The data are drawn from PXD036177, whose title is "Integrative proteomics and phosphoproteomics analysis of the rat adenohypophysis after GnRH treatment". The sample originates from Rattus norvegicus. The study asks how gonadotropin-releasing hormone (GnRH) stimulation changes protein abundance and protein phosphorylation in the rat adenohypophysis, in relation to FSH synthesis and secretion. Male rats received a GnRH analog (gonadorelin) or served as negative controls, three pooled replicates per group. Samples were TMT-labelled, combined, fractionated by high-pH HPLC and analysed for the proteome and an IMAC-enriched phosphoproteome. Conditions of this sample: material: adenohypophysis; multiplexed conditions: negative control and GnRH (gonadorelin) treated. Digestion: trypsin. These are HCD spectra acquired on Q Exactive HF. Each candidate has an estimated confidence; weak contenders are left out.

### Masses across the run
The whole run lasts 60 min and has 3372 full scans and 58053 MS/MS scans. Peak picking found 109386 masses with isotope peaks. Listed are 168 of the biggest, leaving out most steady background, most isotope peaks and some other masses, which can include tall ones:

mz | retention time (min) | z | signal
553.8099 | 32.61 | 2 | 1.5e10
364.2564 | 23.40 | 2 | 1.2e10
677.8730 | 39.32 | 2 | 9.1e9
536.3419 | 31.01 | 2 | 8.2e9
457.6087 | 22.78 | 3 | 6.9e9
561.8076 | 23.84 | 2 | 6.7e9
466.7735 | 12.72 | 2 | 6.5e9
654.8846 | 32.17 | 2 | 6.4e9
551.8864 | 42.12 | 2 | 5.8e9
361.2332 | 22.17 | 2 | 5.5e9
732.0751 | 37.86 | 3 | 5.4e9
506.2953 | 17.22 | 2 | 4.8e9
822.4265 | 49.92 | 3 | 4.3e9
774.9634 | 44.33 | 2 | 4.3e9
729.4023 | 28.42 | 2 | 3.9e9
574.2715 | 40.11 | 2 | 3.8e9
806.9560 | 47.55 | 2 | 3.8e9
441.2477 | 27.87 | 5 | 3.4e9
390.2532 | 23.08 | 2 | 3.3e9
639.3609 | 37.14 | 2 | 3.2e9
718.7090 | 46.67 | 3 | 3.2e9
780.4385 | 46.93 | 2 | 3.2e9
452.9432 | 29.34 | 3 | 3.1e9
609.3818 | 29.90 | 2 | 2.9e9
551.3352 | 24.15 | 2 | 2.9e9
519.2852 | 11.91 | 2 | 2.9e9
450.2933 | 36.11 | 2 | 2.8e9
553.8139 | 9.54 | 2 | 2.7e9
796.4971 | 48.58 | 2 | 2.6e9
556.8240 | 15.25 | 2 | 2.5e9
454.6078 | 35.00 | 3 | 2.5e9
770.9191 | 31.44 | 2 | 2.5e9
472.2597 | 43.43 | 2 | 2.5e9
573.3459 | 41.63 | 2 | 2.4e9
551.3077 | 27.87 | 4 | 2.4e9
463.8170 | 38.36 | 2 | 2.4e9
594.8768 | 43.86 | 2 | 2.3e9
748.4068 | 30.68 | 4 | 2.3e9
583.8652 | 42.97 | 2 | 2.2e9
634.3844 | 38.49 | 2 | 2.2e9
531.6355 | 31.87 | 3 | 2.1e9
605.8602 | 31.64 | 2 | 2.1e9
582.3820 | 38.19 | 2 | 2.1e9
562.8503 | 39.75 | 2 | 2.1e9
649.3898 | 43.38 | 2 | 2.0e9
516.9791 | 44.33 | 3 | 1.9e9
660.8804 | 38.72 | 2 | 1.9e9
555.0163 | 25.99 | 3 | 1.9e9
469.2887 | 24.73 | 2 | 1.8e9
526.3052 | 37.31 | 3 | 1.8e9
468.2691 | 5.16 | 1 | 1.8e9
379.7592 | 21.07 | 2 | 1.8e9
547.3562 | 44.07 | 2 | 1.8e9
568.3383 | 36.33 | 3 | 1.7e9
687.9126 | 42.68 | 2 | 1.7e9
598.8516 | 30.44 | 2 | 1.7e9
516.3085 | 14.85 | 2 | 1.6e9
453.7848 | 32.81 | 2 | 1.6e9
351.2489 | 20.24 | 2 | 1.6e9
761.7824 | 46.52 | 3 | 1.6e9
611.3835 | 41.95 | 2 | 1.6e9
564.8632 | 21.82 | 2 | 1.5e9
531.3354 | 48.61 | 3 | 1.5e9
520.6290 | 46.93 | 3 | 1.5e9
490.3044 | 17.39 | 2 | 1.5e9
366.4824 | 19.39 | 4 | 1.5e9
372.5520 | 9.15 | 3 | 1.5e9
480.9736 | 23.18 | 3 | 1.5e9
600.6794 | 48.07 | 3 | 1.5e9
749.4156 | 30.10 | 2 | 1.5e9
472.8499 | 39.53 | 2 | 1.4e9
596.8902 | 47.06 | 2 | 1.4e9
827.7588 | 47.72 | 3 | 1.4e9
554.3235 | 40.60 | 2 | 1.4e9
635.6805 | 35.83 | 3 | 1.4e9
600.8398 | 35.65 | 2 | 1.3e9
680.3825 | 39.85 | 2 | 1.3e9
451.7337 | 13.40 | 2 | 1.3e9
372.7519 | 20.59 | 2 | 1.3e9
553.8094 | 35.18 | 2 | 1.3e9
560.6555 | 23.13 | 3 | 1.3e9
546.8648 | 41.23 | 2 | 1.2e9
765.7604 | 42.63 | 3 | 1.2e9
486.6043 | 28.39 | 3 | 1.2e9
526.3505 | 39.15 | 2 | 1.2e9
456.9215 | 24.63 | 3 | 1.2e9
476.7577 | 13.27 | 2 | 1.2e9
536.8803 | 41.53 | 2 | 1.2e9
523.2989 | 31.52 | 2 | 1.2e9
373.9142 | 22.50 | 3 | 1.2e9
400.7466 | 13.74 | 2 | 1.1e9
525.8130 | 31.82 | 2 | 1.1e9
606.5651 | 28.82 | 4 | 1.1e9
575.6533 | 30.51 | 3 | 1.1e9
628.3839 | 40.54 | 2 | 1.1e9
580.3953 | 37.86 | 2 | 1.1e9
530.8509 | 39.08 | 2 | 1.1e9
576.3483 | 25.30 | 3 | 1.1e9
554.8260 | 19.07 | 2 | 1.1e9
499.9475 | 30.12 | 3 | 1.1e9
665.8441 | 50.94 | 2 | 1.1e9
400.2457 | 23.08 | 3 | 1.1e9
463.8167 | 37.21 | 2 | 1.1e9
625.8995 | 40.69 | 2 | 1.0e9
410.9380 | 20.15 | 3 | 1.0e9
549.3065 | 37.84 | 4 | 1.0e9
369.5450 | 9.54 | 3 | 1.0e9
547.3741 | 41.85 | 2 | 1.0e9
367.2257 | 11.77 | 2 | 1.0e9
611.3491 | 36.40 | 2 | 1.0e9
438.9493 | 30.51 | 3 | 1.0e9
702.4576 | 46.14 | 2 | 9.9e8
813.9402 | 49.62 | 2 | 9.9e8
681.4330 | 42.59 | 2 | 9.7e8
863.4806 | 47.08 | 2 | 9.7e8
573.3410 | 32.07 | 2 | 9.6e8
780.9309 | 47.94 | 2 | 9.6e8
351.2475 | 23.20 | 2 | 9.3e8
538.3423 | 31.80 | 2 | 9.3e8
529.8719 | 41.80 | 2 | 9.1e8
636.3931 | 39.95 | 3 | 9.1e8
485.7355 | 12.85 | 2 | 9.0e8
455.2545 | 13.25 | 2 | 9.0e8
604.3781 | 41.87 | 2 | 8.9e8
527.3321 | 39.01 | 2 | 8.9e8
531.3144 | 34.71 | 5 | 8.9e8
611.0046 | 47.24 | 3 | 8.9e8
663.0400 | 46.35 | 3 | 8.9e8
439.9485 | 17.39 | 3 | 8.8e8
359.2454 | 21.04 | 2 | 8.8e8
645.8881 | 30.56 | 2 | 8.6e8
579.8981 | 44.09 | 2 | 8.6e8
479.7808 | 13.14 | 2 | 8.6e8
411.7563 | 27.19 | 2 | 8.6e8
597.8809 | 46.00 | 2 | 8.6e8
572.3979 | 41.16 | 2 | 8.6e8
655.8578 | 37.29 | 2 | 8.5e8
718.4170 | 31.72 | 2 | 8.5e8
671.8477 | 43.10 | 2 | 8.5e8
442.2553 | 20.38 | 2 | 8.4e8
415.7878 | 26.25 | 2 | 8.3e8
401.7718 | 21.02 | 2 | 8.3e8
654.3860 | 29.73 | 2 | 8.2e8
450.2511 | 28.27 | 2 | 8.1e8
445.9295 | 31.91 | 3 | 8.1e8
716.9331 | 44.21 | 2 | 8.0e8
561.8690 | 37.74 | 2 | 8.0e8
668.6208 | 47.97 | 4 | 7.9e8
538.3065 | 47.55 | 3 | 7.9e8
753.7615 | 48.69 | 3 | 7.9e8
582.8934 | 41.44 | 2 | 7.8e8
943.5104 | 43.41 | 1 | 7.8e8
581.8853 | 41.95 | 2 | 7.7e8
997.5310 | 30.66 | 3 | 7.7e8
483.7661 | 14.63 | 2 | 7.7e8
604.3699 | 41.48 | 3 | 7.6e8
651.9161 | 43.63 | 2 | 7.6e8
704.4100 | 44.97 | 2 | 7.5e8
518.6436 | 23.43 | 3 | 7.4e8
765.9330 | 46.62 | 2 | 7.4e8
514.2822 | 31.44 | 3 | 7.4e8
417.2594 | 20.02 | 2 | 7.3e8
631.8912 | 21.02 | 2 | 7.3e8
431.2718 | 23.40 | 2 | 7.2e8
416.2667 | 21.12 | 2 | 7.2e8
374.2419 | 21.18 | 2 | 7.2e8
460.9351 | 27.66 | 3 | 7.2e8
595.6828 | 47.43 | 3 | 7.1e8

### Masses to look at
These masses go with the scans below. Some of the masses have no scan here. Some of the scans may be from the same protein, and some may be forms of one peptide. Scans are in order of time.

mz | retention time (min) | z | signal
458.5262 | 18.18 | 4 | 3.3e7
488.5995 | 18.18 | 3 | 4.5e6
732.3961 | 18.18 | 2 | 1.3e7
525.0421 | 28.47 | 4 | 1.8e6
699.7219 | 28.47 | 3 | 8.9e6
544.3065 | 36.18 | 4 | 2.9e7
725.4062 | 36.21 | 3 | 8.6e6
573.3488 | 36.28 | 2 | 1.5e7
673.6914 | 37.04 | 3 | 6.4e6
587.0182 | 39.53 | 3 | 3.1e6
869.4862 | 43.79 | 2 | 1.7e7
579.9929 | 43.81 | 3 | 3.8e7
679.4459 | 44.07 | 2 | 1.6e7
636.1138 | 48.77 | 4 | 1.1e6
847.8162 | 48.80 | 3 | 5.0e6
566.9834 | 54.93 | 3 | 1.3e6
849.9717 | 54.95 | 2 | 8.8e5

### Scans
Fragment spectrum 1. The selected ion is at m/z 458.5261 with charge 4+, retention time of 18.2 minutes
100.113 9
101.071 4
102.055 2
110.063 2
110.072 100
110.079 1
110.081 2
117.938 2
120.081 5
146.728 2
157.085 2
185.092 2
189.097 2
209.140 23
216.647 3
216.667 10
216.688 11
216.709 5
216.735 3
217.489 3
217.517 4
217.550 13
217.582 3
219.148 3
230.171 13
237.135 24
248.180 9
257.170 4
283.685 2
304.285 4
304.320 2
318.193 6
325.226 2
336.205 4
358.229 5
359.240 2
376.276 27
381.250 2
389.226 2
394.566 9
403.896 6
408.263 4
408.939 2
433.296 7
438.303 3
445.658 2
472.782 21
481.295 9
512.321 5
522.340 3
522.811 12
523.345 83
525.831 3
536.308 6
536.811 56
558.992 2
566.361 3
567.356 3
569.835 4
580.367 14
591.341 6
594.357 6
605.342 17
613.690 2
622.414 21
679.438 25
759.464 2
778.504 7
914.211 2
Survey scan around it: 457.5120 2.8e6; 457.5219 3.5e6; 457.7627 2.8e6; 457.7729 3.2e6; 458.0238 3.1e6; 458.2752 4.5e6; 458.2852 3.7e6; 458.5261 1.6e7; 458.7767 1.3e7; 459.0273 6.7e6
Possible peptides:
- (tmt)-K(tmt)NNEQHVFK(tmt) [99%]
From: Complement C2 (Q7TP05)
Annotated peaks:
101.07: immonium Q
102.06: immonium E
110.07: immonium H
120.08: immonium F
209.14: HV-CO internal
230.17: cleaved tag
237.14: HV internal
376.28: y1
403.90: b6+++
408.26: b3++
472.78: b4++
523.35: y2
536.81: b5++
605.34: b6++
622.41: y3

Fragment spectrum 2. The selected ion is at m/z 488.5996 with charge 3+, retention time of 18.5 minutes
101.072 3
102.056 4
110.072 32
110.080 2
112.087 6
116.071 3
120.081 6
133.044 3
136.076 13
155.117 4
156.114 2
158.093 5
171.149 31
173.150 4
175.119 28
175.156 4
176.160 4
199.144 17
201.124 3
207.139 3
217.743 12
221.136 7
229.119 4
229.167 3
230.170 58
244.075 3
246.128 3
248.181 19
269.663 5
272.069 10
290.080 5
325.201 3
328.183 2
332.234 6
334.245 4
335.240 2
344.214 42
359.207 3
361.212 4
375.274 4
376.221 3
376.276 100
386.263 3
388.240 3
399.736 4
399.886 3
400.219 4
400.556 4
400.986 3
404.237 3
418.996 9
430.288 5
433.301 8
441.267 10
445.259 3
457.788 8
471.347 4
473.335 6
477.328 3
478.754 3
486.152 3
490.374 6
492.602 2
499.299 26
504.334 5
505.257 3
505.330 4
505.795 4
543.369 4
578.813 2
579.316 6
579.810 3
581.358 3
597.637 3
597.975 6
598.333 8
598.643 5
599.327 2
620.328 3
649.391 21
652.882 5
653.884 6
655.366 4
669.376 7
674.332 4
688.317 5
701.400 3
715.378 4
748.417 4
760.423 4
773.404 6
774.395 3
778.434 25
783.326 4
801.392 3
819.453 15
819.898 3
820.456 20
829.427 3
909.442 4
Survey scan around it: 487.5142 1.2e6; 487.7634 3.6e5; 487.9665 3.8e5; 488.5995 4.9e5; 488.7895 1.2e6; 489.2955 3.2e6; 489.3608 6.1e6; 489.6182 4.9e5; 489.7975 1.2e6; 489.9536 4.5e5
Possible peptides:
- (tmt)-NPPPNTDPNLR [90%]
From: Far upstream element binding protein 3 (Fubp3, G3V829)
Annotated peaks:
112.09: immonium R-NH3
158.09: y1-NH3
175.12: y1
230.17: cleaved tag
344.21: b1
441.27: b2
499.30: y4
715.38: y6
829.43: y7
909.44: y8-NH3

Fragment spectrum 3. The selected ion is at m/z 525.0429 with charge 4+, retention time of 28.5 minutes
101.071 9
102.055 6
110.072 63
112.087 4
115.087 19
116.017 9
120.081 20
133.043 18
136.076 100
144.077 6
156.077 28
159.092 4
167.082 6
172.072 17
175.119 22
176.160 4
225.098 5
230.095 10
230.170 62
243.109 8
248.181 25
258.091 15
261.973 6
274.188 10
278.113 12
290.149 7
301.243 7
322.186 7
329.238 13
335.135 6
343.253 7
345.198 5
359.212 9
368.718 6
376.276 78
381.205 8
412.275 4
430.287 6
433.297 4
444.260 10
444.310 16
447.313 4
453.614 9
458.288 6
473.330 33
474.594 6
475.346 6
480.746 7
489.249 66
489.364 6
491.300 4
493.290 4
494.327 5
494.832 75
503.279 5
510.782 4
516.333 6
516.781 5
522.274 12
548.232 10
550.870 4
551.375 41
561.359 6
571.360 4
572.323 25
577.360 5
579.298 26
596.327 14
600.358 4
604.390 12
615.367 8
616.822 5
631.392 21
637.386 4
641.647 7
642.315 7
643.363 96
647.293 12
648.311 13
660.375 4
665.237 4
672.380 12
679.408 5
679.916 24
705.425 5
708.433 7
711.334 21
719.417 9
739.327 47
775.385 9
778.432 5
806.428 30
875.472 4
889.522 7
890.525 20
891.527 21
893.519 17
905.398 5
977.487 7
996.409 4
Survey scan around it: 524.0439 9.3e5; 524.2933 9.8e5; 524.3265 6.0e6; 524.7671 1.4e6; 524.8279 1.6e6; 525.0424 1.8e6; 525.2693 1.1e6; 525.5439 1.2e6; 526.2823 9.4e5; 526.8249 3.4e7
Possible peptides:
- (tmt)-EYGC(cam)PC(cam)ITGK(tmt)PK(tmt) [99%]
From: Elongation factor G, mitochondrial (Gfm1, Q07803)
Annotated peaks:
102.06: immonium E
133.04: immonium C(cam)
136.08: immonium Y
230.17: cleaved tag
359.21: b1
376.28: y1
444.31: y4++
453.61: y8+++
473.33: y2
494.83: y5++
516.33: TGK(tmt) internal
522.27: b2
551.38: y6++
579.30: b3
631.39: y7++
679.92: y8++
711.33: a4
739.33: b4
996.41: b6

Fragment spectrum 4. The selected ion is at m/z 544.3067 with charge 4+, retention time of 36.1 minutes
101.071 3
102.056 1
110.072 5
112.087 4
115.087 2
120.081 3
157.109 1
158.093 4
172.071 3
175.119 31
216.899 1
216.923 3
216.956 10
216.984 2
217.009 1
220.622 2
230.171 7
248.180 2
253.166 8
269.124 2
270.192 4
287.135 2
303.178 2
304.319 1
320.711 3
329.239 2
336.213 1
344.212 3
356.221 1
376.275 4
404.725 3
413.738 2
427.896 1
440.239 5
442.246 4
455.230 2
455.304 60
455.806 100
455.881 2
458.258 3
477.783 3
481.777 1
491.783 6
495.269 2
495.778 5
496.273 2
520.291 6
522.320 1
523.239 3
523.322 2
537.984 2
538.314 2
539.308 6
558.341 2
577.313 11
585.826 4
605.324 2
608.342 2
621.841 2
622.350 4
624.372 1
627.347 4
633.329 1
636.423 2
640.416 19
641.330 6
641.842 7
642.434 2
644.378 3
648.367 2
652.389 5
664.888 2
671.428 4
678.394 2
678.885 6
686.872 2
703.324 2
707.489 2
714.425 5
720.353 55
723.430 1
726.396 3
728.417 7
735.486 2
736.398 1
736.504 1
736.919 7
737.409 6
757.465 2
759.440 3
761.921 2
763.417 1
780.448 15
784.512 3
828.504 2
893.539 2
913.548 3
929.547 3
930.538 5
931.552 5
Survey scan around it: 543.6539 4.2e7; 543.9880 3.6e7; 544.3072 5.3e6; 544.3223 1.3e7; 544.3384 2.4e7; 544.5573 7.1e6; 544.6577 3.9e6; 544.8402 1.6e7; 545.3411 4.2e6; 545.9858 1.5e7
Possible peptides:
- (tmt)-RPLDDGVGNQLGALVHQR [99%]
From: Far upstream element binding protein 3 (Fubp3, G3V829)
Annotated peaks:
101.07: immonium Q
110.07: immonium H
112.09: immonium R-NH3
157.11: y1-H2O
158.09: y1-NH3
175.12: y1
220.62: y3++
230.17: cleaved tag
303.18: y2
356.22: b4++
404.73: b5-H2O++
413.74: b5++
440.24: y3
442.25: b6++
491.78: b7++
520.29: b8++
539.31: y4
577.31: b9++
652.39: y5
723.43: y6
726.40: b12++
761.92: b13++
763.42: y7-NH3
780.45: y7
893.54: y8

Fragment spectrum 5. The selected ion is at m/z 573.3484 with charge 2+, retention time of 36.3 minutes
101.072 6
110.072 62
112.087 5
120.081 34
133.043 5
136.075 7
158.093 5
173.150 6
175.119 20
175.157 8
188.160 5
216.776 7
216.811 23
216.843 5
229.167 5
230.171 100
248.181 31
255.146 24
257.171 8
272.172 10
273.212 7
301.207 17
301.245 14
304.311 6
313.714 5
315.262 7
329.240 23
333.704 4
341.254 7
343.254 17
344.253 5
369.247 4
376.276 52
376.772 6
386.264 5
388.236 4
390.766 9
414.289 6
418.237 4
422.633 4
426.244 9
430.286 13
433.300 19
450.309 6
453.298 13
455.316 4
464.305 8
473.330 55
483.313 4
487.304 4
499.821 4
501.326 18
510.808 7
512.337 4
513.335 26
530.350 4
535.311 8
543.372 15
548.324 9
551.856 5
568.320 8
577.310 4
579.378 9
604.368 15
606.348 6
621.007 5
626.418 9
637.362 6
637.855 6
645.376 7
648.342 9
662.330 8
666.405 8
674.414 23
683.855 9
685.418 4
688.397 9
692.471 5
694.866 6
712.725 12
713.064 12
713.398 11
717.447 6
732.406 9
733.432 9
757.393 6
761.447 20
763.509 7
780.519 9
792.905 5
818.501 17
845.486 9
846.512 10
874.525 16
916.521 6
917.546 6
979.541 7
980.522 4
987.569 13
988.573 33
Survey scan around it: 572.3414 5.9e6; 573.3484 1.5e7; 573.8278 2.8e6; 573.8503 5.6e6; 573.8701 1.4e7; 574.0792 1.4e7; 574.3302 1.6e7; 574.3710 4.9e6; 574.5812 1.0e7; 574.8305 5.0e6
Possible peptides:
- (tmt)-AISPYLPR [99%]
From: Vacuolar protein sorting-associated protein 41 homolog (Vps41, A0A8I5ZWM9)
Annotated peaks:
112.09: immonium R-NH3
136.08: immonium Y
158.09: y1-NH3
175.12: y1
230.17: cleaved tag
255.15: y2-NH3
272.17: y2
273.21: a1
301.21: b1
414.29: b2
473.33: a3
483.31: b3-H2O
501.33: b3
548.32: y4
645.38: y5
732.41: y6
761.45: b5
845.49: y7
874.53: b6

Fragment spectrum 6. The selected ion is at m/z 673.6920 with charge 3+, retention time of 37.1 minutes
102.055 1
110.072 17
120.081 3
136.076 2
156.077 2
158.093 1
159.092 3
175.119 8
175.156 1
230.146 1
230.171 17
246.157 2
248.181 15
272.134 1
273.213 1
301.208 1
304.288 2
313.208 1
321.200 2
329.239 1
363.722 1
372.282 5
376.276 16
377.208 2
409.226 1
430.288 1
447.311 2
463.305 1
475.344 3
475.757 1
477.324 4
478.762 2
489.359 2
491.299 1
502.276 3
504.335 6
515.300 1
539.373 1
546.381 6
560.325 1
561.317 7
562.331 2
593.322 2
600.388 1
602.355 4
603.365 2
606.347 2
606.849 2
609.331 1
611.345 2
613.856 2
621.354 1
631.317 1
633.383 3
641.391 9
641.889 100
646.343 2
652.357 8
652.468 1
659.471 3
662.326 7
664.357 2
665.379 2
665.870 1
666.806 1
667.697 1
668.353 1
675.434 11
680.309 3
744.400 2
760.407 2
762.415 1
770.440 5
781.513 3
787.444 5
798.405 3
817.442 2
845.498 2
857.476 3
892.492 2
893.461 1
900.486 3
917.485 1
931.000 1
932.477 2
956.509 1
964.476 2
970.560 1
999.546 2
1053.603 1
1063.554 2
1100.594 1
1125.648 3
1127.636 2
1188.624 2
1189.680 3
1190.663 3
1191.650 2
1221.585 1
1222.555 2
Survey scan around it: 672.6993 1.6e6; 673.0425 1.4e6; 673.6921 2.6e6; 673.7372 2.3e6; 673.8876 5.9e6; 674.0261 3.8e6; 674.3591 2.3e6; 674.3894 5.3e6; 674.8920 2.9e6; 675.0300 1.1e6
Possible peptides:
- (tmt)-SLGLC(cam)GM(ox)VWEHQK(tmt) [99%]
From: Complement C2 (Q7TP05)
Annotated peaks:
102.06: immonium E
110.07: immonium H
159.09: immonium W
230.17: cleaved tag
321.20: y3++
376.28: y1
377.21: y4-NH3++
430.29: b2
478.76: y5++
504.34: y2
600.39: b4
641.39: y3
652.36: precursor-CH4SO+++
667.70: precursor-H2O+++
770.44: y4
817.44: b6
900.49: b7-CH4SO
956.51: y5
964.48: b7
999.55: b8-CH4SO
1063.55: b8

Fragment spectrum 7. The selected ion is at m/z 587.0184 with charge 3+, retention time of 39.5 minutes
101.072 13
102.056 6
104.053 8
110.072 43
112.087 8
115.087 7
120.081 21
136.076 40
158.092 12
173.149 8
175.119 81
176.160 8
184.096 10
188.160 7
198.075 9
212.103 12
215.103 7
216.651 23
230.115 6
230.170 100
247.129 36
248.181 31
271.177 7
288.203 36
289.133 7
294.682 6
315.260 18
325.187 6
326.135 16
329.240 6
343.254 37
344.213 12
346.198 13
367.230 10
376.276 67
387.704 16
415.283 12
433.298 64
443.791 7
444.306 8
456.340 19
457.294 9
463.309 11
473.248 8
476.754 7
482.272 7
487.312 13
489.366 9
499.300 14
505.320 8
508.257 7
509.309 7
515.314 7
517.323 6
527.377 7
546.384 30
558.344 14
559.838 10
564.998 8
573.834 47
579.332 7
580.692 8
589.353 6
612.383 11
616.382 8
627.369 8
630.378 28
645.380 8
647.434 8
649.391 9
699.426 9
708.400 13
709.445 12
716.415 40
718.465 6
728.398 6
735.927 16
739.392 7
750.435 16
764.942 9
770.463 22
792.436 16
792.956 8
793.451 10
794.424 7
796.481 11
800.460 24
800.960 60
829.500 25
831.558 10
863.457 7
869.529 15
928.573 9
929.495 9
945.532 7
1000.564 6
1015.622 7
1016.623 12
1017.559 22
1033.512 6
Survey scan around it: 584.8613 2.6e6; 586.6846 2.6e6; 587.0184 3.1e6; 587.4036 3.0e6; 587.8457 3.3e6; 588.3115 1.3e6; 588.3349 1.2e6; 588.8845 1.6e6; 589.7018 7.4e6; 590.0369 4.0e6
Possible peptides:
- (tmt)-IK(tmt)EGMEIPNLR picked at isotope +1 [99%]
From: Vacuolar protein sorting-associated protein 41 homolog (Vps41, A0A8I5ZWM9)
Annotated peaks:
102.06: immonium E
104.05: immonium M
112.09: immonium R-NH3
158.09: y1-NH3
175.12: y1
230.17: cleaved tag
271.18: y2-NH3
288.20: y2
315.26: a1
325.19: IPN internal
343.25: b1
415.28: b3++
443.79: b4++
482.27: y4-NH3
499.30: y4
509.31: b5++
573.83: b6++
612.38: y5
630.38: b7++
708.40: y10++
735.93: b9++
929.50: y8

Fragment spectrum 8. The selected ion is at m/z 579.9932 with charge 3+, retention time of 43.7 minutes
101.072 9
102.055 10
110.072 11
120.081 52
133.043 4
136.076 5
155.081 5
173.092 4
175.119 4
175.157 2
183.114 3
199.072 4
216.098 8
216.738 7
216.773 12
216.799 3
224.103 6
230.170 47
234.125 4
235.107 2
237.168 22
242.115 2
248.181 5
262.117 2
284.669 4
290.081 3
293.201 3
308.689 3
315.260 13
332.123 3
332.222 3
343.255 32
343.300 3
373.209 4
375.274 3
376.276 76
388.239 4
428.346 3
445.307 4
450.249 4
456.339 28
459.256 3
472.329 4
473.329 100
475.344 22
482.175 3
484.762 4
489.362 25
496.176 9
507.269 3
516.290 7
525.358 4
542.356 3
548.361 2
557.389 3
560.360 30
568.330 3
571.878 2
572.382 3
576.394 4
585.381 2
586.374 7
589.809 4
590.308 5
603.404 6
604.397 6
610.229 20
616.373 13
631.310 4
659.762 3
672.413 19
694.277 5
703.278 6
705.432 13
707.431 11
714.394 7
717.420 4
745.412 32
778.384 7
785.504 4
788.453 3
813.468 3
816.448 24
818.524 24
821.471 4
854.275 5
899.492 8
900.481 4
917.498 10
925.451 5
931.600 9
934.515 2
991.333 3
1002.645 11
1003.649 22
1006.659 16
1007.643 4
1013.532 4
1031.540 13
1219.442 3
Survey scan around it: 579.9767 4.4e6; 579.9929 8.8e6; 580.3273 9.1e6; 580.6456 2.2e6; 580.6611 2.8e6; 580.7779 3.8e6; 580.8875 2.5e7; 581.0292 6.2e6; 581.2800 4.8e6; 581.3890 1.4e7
Possible peptides:
- (tmt)-LIC(cam)EATNFSPK(tmt) [99%]
From: Igh-6 protein (Igh-6, Q569B3)
Annotated peaks:
102.06: immonium E
120.08: immonium F
133.04: immonium C(cam)
155.08: AT-H2O internal
173.09: AT internal
216.10: TN internal
230.17: cleaved tag
234.13: NF-CO internal
235.11: FS internal
237.17: y2++
262.12: NF internal
290.08: C(cam)E internal
315.26: a1
343.26: b1
376.28: y1
428.35: a2
456.34: b2
473.33: y2
542.36: y3-H2O
560.36: y3
616.37: b3
707.43: y4
717.42: a4
745.41: b4
788.45: a5
816.45: b5
821.47: y5
899.49: b6-H2O
917.50: b6
1013.53: b7-H2O
1031.54: b7

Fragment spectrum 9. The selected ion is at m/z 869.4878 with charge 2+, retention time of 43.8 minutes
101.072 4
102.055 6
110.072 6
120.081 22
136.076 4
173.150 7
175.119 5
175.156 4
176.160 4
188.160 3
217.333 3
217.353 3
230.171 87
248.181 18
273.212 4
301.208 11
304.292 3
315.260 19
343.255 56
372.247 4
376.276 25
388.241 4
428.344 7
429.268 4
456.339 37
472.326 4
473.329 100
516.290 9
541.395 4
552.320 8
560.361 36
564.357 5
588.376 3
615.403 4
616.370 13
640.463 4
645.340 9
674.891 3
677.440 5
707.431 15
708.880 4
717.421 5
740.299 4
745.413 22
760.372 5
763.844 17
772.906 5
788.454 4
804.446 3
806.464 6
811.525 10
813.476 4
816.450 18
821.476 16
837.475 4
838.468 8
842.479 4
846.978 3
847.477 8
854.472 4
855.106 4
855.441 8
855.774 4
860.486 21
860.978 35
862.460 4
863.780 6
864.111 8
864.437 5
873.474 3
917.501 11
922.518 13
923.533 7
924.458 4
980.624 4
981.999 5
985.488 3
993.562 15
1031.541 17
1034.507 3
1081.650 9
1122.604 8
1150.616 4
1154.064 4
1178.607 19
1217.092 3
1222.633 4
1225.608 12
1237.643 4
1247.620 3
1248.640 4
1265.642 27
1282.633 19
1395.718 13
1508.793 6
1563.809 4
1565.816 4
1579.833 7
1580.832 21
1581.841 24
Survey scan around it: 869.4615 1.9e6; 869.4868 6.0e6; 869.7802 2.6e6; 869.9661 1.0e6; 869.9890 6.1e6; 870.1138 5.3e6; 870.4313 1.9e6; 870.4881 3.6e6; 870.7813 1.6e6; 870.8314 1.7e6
Same neutral mass as scan 8, in a different charge state and at about the same time. The peaks in common include that scan's b5, b6, b7, y1, y2, y3, y4 and y5.
Possible peptides:
- (tmt)-LIC(cam)EATNFSPK(tmt) [99%]
From: Igh-6 protein (Igh-6, Q569B3)
Annotated peaks:
102.06: immonium E
120.08: immonium F
230.17: cleaved tag
315.26: a1
343.26: b1
376.28: y1
428.34: a2
456.34: b2
473.33: y2
560.36: y3
588.38: a3
616.37: b3
707.43: y4
717.42: a4
745.41: b4
788.45: a5
804.45: y5-NH3
816.45: b5
821.48: y5
860.49: precursor-H2O++
860.98: precursor-NH3++
917.50: b6
922.52: y6
993.56: y7
1031.54: b7
1122.60: y8
1150.62: a8
1178.61: b8
1237.64: a9
1247.62: b9-H2O
1265.64: b9
1282.63: y9
1395.72: y10

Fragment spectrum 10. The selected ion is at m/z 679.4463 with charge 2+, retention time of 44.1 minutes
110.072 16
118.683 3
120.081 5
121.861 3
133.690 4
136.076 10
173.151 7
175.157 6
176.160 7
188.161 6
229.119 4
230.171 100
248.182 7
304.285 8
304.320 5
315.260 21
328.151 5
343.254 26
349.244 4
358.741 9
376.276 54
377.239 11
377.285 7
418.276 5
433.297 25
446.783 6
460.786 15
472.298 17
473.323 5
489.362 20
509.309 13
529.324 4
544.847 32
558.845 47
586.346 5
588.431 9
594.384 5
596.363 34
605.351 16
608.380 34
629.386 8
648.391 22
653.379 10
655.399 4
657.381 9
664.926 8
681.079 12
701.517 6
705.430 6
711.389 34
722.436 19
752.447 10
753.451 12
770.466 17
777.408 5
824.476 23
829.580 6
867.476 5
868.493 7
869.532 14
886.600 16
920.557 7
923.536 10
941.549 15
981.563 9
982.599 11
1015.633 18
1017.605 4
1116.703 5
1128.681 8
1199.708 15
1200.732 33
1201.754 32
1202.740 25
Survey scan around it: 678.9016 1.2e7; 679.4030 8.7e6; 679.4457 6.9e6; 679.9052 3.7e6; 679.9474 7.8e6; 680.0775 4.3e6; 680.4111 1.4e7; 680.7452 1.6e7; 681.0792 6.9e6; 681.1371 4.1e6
Possible peptides:
- (tmt)-IEGGALVLK(tmt) [99%]
From: TEN1 subunit of CST complex (Ten1, A0ABK0LG84)
Annotated peaks:
230.17: cleaved tag
315.26: a1
343.25: b1
376.28: y1
472.30: b2
489.36: y2
529.32: b3
586.35: b4
588.43: y3
629.39: a5
657.38: b5
701.52: y4
752.45: b6-H2O
770.47: b6
829.58: y6
869.53: b7
886.60: y7
982.60: b8
1015.63: y8

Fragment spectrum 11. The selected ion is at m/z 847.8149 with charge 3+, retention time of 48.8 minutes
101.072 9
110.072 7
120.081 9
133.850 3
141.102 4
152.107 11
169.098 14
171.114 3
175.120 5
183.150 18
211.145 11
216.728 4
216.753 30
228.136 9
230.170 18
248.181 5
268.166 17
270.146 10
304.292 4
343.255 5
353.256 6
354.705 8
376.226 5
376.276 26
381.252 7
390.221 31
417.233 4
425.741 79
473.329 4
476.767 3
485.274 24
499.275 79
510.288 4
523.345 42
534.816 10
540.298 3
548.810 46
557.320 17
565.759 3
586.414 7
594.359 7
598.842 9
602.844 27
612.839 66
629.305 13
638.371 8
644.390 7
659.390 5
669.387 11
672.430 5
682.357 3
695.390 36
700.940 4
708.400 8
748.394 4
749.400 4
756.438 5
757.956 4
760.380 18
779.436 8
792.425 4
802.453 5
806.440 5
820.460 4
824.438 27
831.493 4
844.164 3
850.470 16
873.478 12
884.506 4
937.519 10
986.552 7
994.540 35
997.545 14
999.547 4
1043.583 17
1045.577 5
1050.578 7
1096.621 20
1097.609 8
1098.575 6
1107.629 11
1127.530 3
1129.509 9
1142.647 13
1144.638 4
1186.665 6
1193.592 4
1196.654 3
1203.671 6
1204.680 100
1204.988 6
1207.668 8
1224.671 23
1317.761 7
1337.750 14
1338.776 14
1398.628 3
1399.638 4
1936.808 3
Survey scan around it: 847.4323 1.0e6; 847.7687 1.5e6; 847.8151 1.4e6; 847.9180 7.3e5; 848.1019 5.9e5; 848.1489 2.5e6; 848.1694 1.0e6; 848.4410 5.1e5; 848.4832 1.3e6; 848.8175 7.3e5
Possible peptides:
- (tmt)-LNHNAAFVQIPIGLEGDFK(tmt) [99%]
From: Elongation factor G, mitochondrial (Gfm1, Q07803)
Annotated peaks:
101.07: immonium Q
110.07: immonium H
120.08: immonium F
171.11: IG internal
183.15: IP-CO internal
211.15: IP internal
228.14: VQ internal
230.17: cleaved tag
268.17: PIG internal
343.26: b1
354.71: b4++
376.28: y1
381.25: IPIG internal
390.22: b5++
417.23: b6-NH3++
425.74: b6++
499.28: b7++
523.35: y2
540.30: b8-NH3++
548.81: b8++
594.36: b3
602.84: y9++
612.84: b9++
638.37: y3
659.39: y10++
669.39: b10++
695.39: y4
708.40: b4
779.44: b5
824.44: y5
850.47: b6
937.52: y6
994.54: y7
997.55: b7
1096.62: b8
1107.63: y8
1186.67: y9-H2O
1204.68: y9
1224.67: b9
1317.76: y10
1337.75: b10

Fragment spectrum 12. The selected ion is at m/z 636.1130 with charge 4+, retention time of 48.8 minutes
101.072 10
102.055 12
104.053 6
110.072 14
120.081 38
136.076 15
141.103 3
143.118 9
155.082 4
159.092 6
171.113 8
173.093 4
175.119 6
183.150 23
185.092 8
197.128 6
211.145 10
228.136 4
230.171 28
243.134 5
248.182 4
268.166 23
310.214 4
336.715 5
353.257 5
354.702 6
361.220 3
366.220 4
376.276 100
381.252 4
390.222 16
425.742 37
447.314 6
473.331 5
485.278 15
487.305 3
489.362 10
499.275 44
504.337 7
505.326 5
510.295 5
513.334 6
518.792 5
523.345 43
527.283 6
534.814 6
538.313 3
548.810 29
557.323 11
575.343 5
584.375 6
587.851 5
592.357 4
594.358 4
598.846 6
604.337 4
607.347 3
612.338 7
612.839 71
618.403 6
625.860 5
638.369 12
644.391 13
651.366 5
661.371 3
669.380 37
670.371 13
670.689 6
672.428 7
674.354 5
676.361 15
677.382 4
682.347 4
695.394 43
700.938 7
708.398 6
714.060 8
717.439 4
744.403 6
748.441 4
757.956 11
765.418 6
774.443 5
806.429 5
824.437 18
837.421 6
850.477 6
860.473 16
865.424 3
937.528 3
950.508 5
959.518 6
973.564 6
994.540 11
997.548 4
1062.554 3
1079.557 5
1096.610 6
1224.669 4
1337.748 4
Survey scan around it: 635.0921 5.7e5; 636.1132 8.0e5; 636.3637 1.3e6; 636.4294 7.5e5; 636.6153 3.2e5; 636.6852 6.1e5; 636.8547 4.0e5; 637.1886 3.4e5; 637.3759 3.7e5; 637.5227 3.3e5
The same neutral mass as scan 11, in a different charge state and at about the same time. Recurring here: that scan's b10++, y1, y2, y3, y4, y5, y6 and y7.
Possible peptides:
- (tmt)-LNHNAAFVQIPIGLEGDFK(tmt) [99%]
From: Elongation factor G, mitochondrial (Gfm1, Q07803)
Annotated peaks:
101.07: immonium Q
102.06: immonium E
110.07: immonium H
120.08: immonium F
143.12: IG-CO internal
171.11: IG internal
183.15: IP-CO internal
211.15: IP internal
228.14: VQ internal
230.17: cleaved tag
243.13: LE internal
268.17: PIG internal
354.70: b4++
376.28: y1
381.25: IPIG internal
390.22: b5++
425.74: b6++
499.28: b7++
510.30: PIGLE internal
523.35: y2
548.81: b8++
594.36: b3
612.84: b9++
638.37: y3
669.38: b10++
677.38: y4-H2O
695.39: y4
708.40: b4
774.44: b12++
806.43: y5-H2O
824.44: y5
850.48: b6
937.53: y6
994.54: y7
997.55: b7
1096.61: b8
1224.67: b9
1337.75: b10

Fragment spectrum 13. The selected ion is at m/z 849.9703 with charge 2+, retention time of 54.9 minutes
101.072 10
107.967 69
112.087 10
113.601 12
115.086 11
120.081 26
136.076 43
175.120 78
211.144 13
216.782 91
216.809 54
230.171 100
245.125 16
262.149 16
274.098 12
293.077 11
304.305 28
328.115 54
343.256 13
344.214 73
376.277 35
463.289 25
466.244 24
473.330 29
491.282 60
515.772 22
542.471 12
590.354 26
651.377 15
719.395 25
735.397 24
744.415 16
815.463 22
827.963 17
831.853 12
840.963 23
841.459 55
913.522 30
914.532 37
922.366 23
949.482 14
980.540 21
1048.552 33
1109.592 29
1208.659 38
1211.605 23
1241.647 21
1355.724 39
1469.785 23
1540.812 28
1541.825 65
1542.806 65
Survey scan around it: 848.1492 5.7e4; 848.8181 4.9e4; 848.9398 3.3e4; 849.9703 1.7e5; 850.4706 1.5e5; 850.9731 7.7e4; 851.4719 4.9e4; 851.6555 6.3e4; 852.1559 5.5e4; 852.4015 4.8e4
Possible peptides:
- (tmt)-NFVEETVYLLSR [99%]
From: Vacuolar protein sorting-associated protein 41 homolog (Vps41, A0A8I5ZWM9)
Annotated peaks:
112.09: immonium R-NH3
120.08: immonium F
136.08: immonium Y
175.12: y1
230.17: cleaved tag
245.13: y2-NH3
262.15: y2
344.21: b1
463.29: a2
491.28: b2
590.35: b3
651.38: y5
719.40: b4
840.96: precursor-H2O++
841.46: precursor-NH3++
949.48: b6
980.54: y8
1048.55: b7
1109.59: y9
1208.66: y10
1211.61: b8
1355.72: y11

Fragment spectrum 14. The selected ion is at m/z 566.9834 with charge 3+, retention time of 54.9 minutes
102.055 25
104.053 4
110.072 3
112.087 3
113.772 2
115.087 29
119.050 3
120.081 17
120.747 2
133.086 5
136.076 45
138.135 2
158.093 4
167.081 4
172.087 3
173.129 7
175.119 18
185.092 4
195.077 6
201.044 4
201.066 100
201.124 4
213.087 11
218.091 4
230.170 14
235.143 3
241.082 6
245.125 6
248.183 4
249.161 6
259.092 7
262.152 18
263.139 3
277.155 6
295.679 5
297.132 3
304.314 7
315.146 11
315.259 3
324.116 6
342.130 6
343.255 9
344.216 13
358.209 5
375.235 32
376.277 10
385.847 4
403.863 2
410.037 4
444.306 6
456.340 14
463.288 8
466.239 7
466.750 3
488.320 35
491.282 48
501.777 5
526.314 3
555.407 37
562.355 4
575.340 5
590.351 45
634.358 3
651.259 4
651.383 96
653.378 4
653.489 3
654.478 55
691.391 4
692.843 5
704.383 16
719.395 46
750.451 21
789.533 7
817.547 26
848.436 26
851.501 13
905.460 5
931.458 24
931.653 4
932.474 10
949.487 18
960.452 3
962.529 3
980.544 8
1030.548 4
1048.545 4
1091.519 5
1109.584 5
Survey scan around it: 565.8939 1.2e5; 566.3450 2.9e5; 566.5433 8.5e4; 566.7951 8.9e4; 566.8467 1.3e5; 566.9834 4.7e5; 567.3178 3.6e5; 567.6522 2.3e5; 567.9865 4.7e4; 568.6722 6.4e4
The same neutral mass as scan 13, at another charge and at about the same time. The peaks in common include that scan's b4, b6, b7, y1, y2, y5, y8 and y9.
Possible peptides:
- (tmt)-NFVEETVYLLSR [99%]
From: Vacuolar protein sorting-associated protein 41 homolog (Vps41, A0A8I5ZWM9)
Annotated peaks:
102.06: immonium E
112.09: immonium R-NH3
120.08: immonium F
136.08: immonium Y
158.09: y1-NH3
173.13: TV-CO internal
175.12: y1
201.12: TV internal
230.17: cleaved tag
235.14: VY-CO internal
241.08: EE-H2O internal
245.13: y2-NH3
249.16: YL-CO internal
259.09: EE internal
262.15: y2
263.14: VY internal
277.16: YL internal
344.22: b1
358.21: y3-NH3
375.24: y3
463.29: a2
488.32: y4
491.28: b2
562.36: a3
590.35: b3
634.36: y5-NH3
651.38: y5
719.40: b4
750.45: y6
848.44: b5
851.50: y7
949.49: b6
962.53: y8-H2O
980.54: y8
1030.55: b7-H2O
1048.55: b7
1109.58: y9

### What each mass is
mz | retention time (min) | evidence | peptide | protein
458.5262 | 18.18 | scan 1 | (tmt)-K(tmt)NNEQHVFK(tmt) | Complement C2 (Q7TP05)
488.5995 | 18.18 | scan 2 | (tmt)-NPPPNTDPNLR | Fubp3
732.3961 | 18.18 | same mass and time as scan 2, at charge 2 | (tmt)-NPPPNTDPNLR | Fubp3
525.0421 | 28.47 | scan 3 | (tmt)-EYGC(cam)PC(cam)ITGK(tmt)PK(tmt) | Gfm1
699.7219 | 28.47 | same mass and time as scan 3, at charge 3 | (tmt)-EYGC(cam)PC(cam)ITGK(tmt)PK(tmt) | Gfm1
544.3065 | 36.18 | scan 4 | (tmt)-RPLDDGVGNQLGALVHQR | Fubp3
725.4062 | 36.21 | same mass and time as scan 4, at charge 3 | (tmt)-RPLDDGVGNQLGALVHQR | Fubp3
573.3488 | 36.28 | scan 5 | (tmt)-AISPYLPR | Vps41
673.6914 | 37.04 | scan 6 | (tmt)-SLGLC(cam)GM(ox)VWEHQK(tmt) | Complement C2 (Q7TP05)
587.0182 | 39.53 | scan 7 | (tmt)-IK(tmt)EGMEIPNLR picked at isotope +1 | Vps41
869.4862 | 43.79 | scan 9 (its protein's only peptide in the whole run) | (tmt)-LIC(cam)EATNFSPK(tmt) | Igh-6 (rests on one peptide)
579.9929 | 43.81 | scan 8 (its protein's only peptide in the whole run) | (tmt)-LIC(cam)EATNFSPK(tmt) | Igh-6 (rests on one peptide)
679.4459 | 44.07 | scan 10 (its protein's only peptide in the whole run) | (tmt)-IEGGALVLK(tmt) | Ten1 (rests on one peptide)
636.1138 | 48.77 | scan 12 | (tmt)-LNHNAAFVQIPIGLEGDFK(tmt) | Gfm1
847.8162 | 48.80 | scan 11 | (tmt)-LNHNAAFVQIPIGLEGDFK(tmt) | Gfm1
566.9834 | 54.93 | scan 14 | (tmt)-NFVEETVYLLSR | Vps41
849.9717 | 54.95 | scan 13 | (tmt)-NFVEETVYLLSR | Vps41

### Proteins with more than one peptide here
- Scans 1 and 6: 2 peptides of Complement C2 (Q7TP05). These scans cover residues 798-806 and 826-838 of its 1116 residues.
- Scans 2 and 4: 2 peptides of Far upstream element binding protein 3 (Fubp3, G3V829). These scans cover residues 58-75 and 393-403 of its 575 residues.
- Scans 3, 11 and 12: 2 peptides of Elongation factor G, mitochondrial (Gfm1, Q07803). These scans cover residues 195-213 and 511-522 of its 751 residues.
- Scans 5, 7, 13 and 14: 3 peptides of Vacuolar protein sorting-associated protein 41 homolog (Vps41, A0A8I5ZWM9). These scans cover residues 460-467, 667-678 and 746-756 of its 870 residues.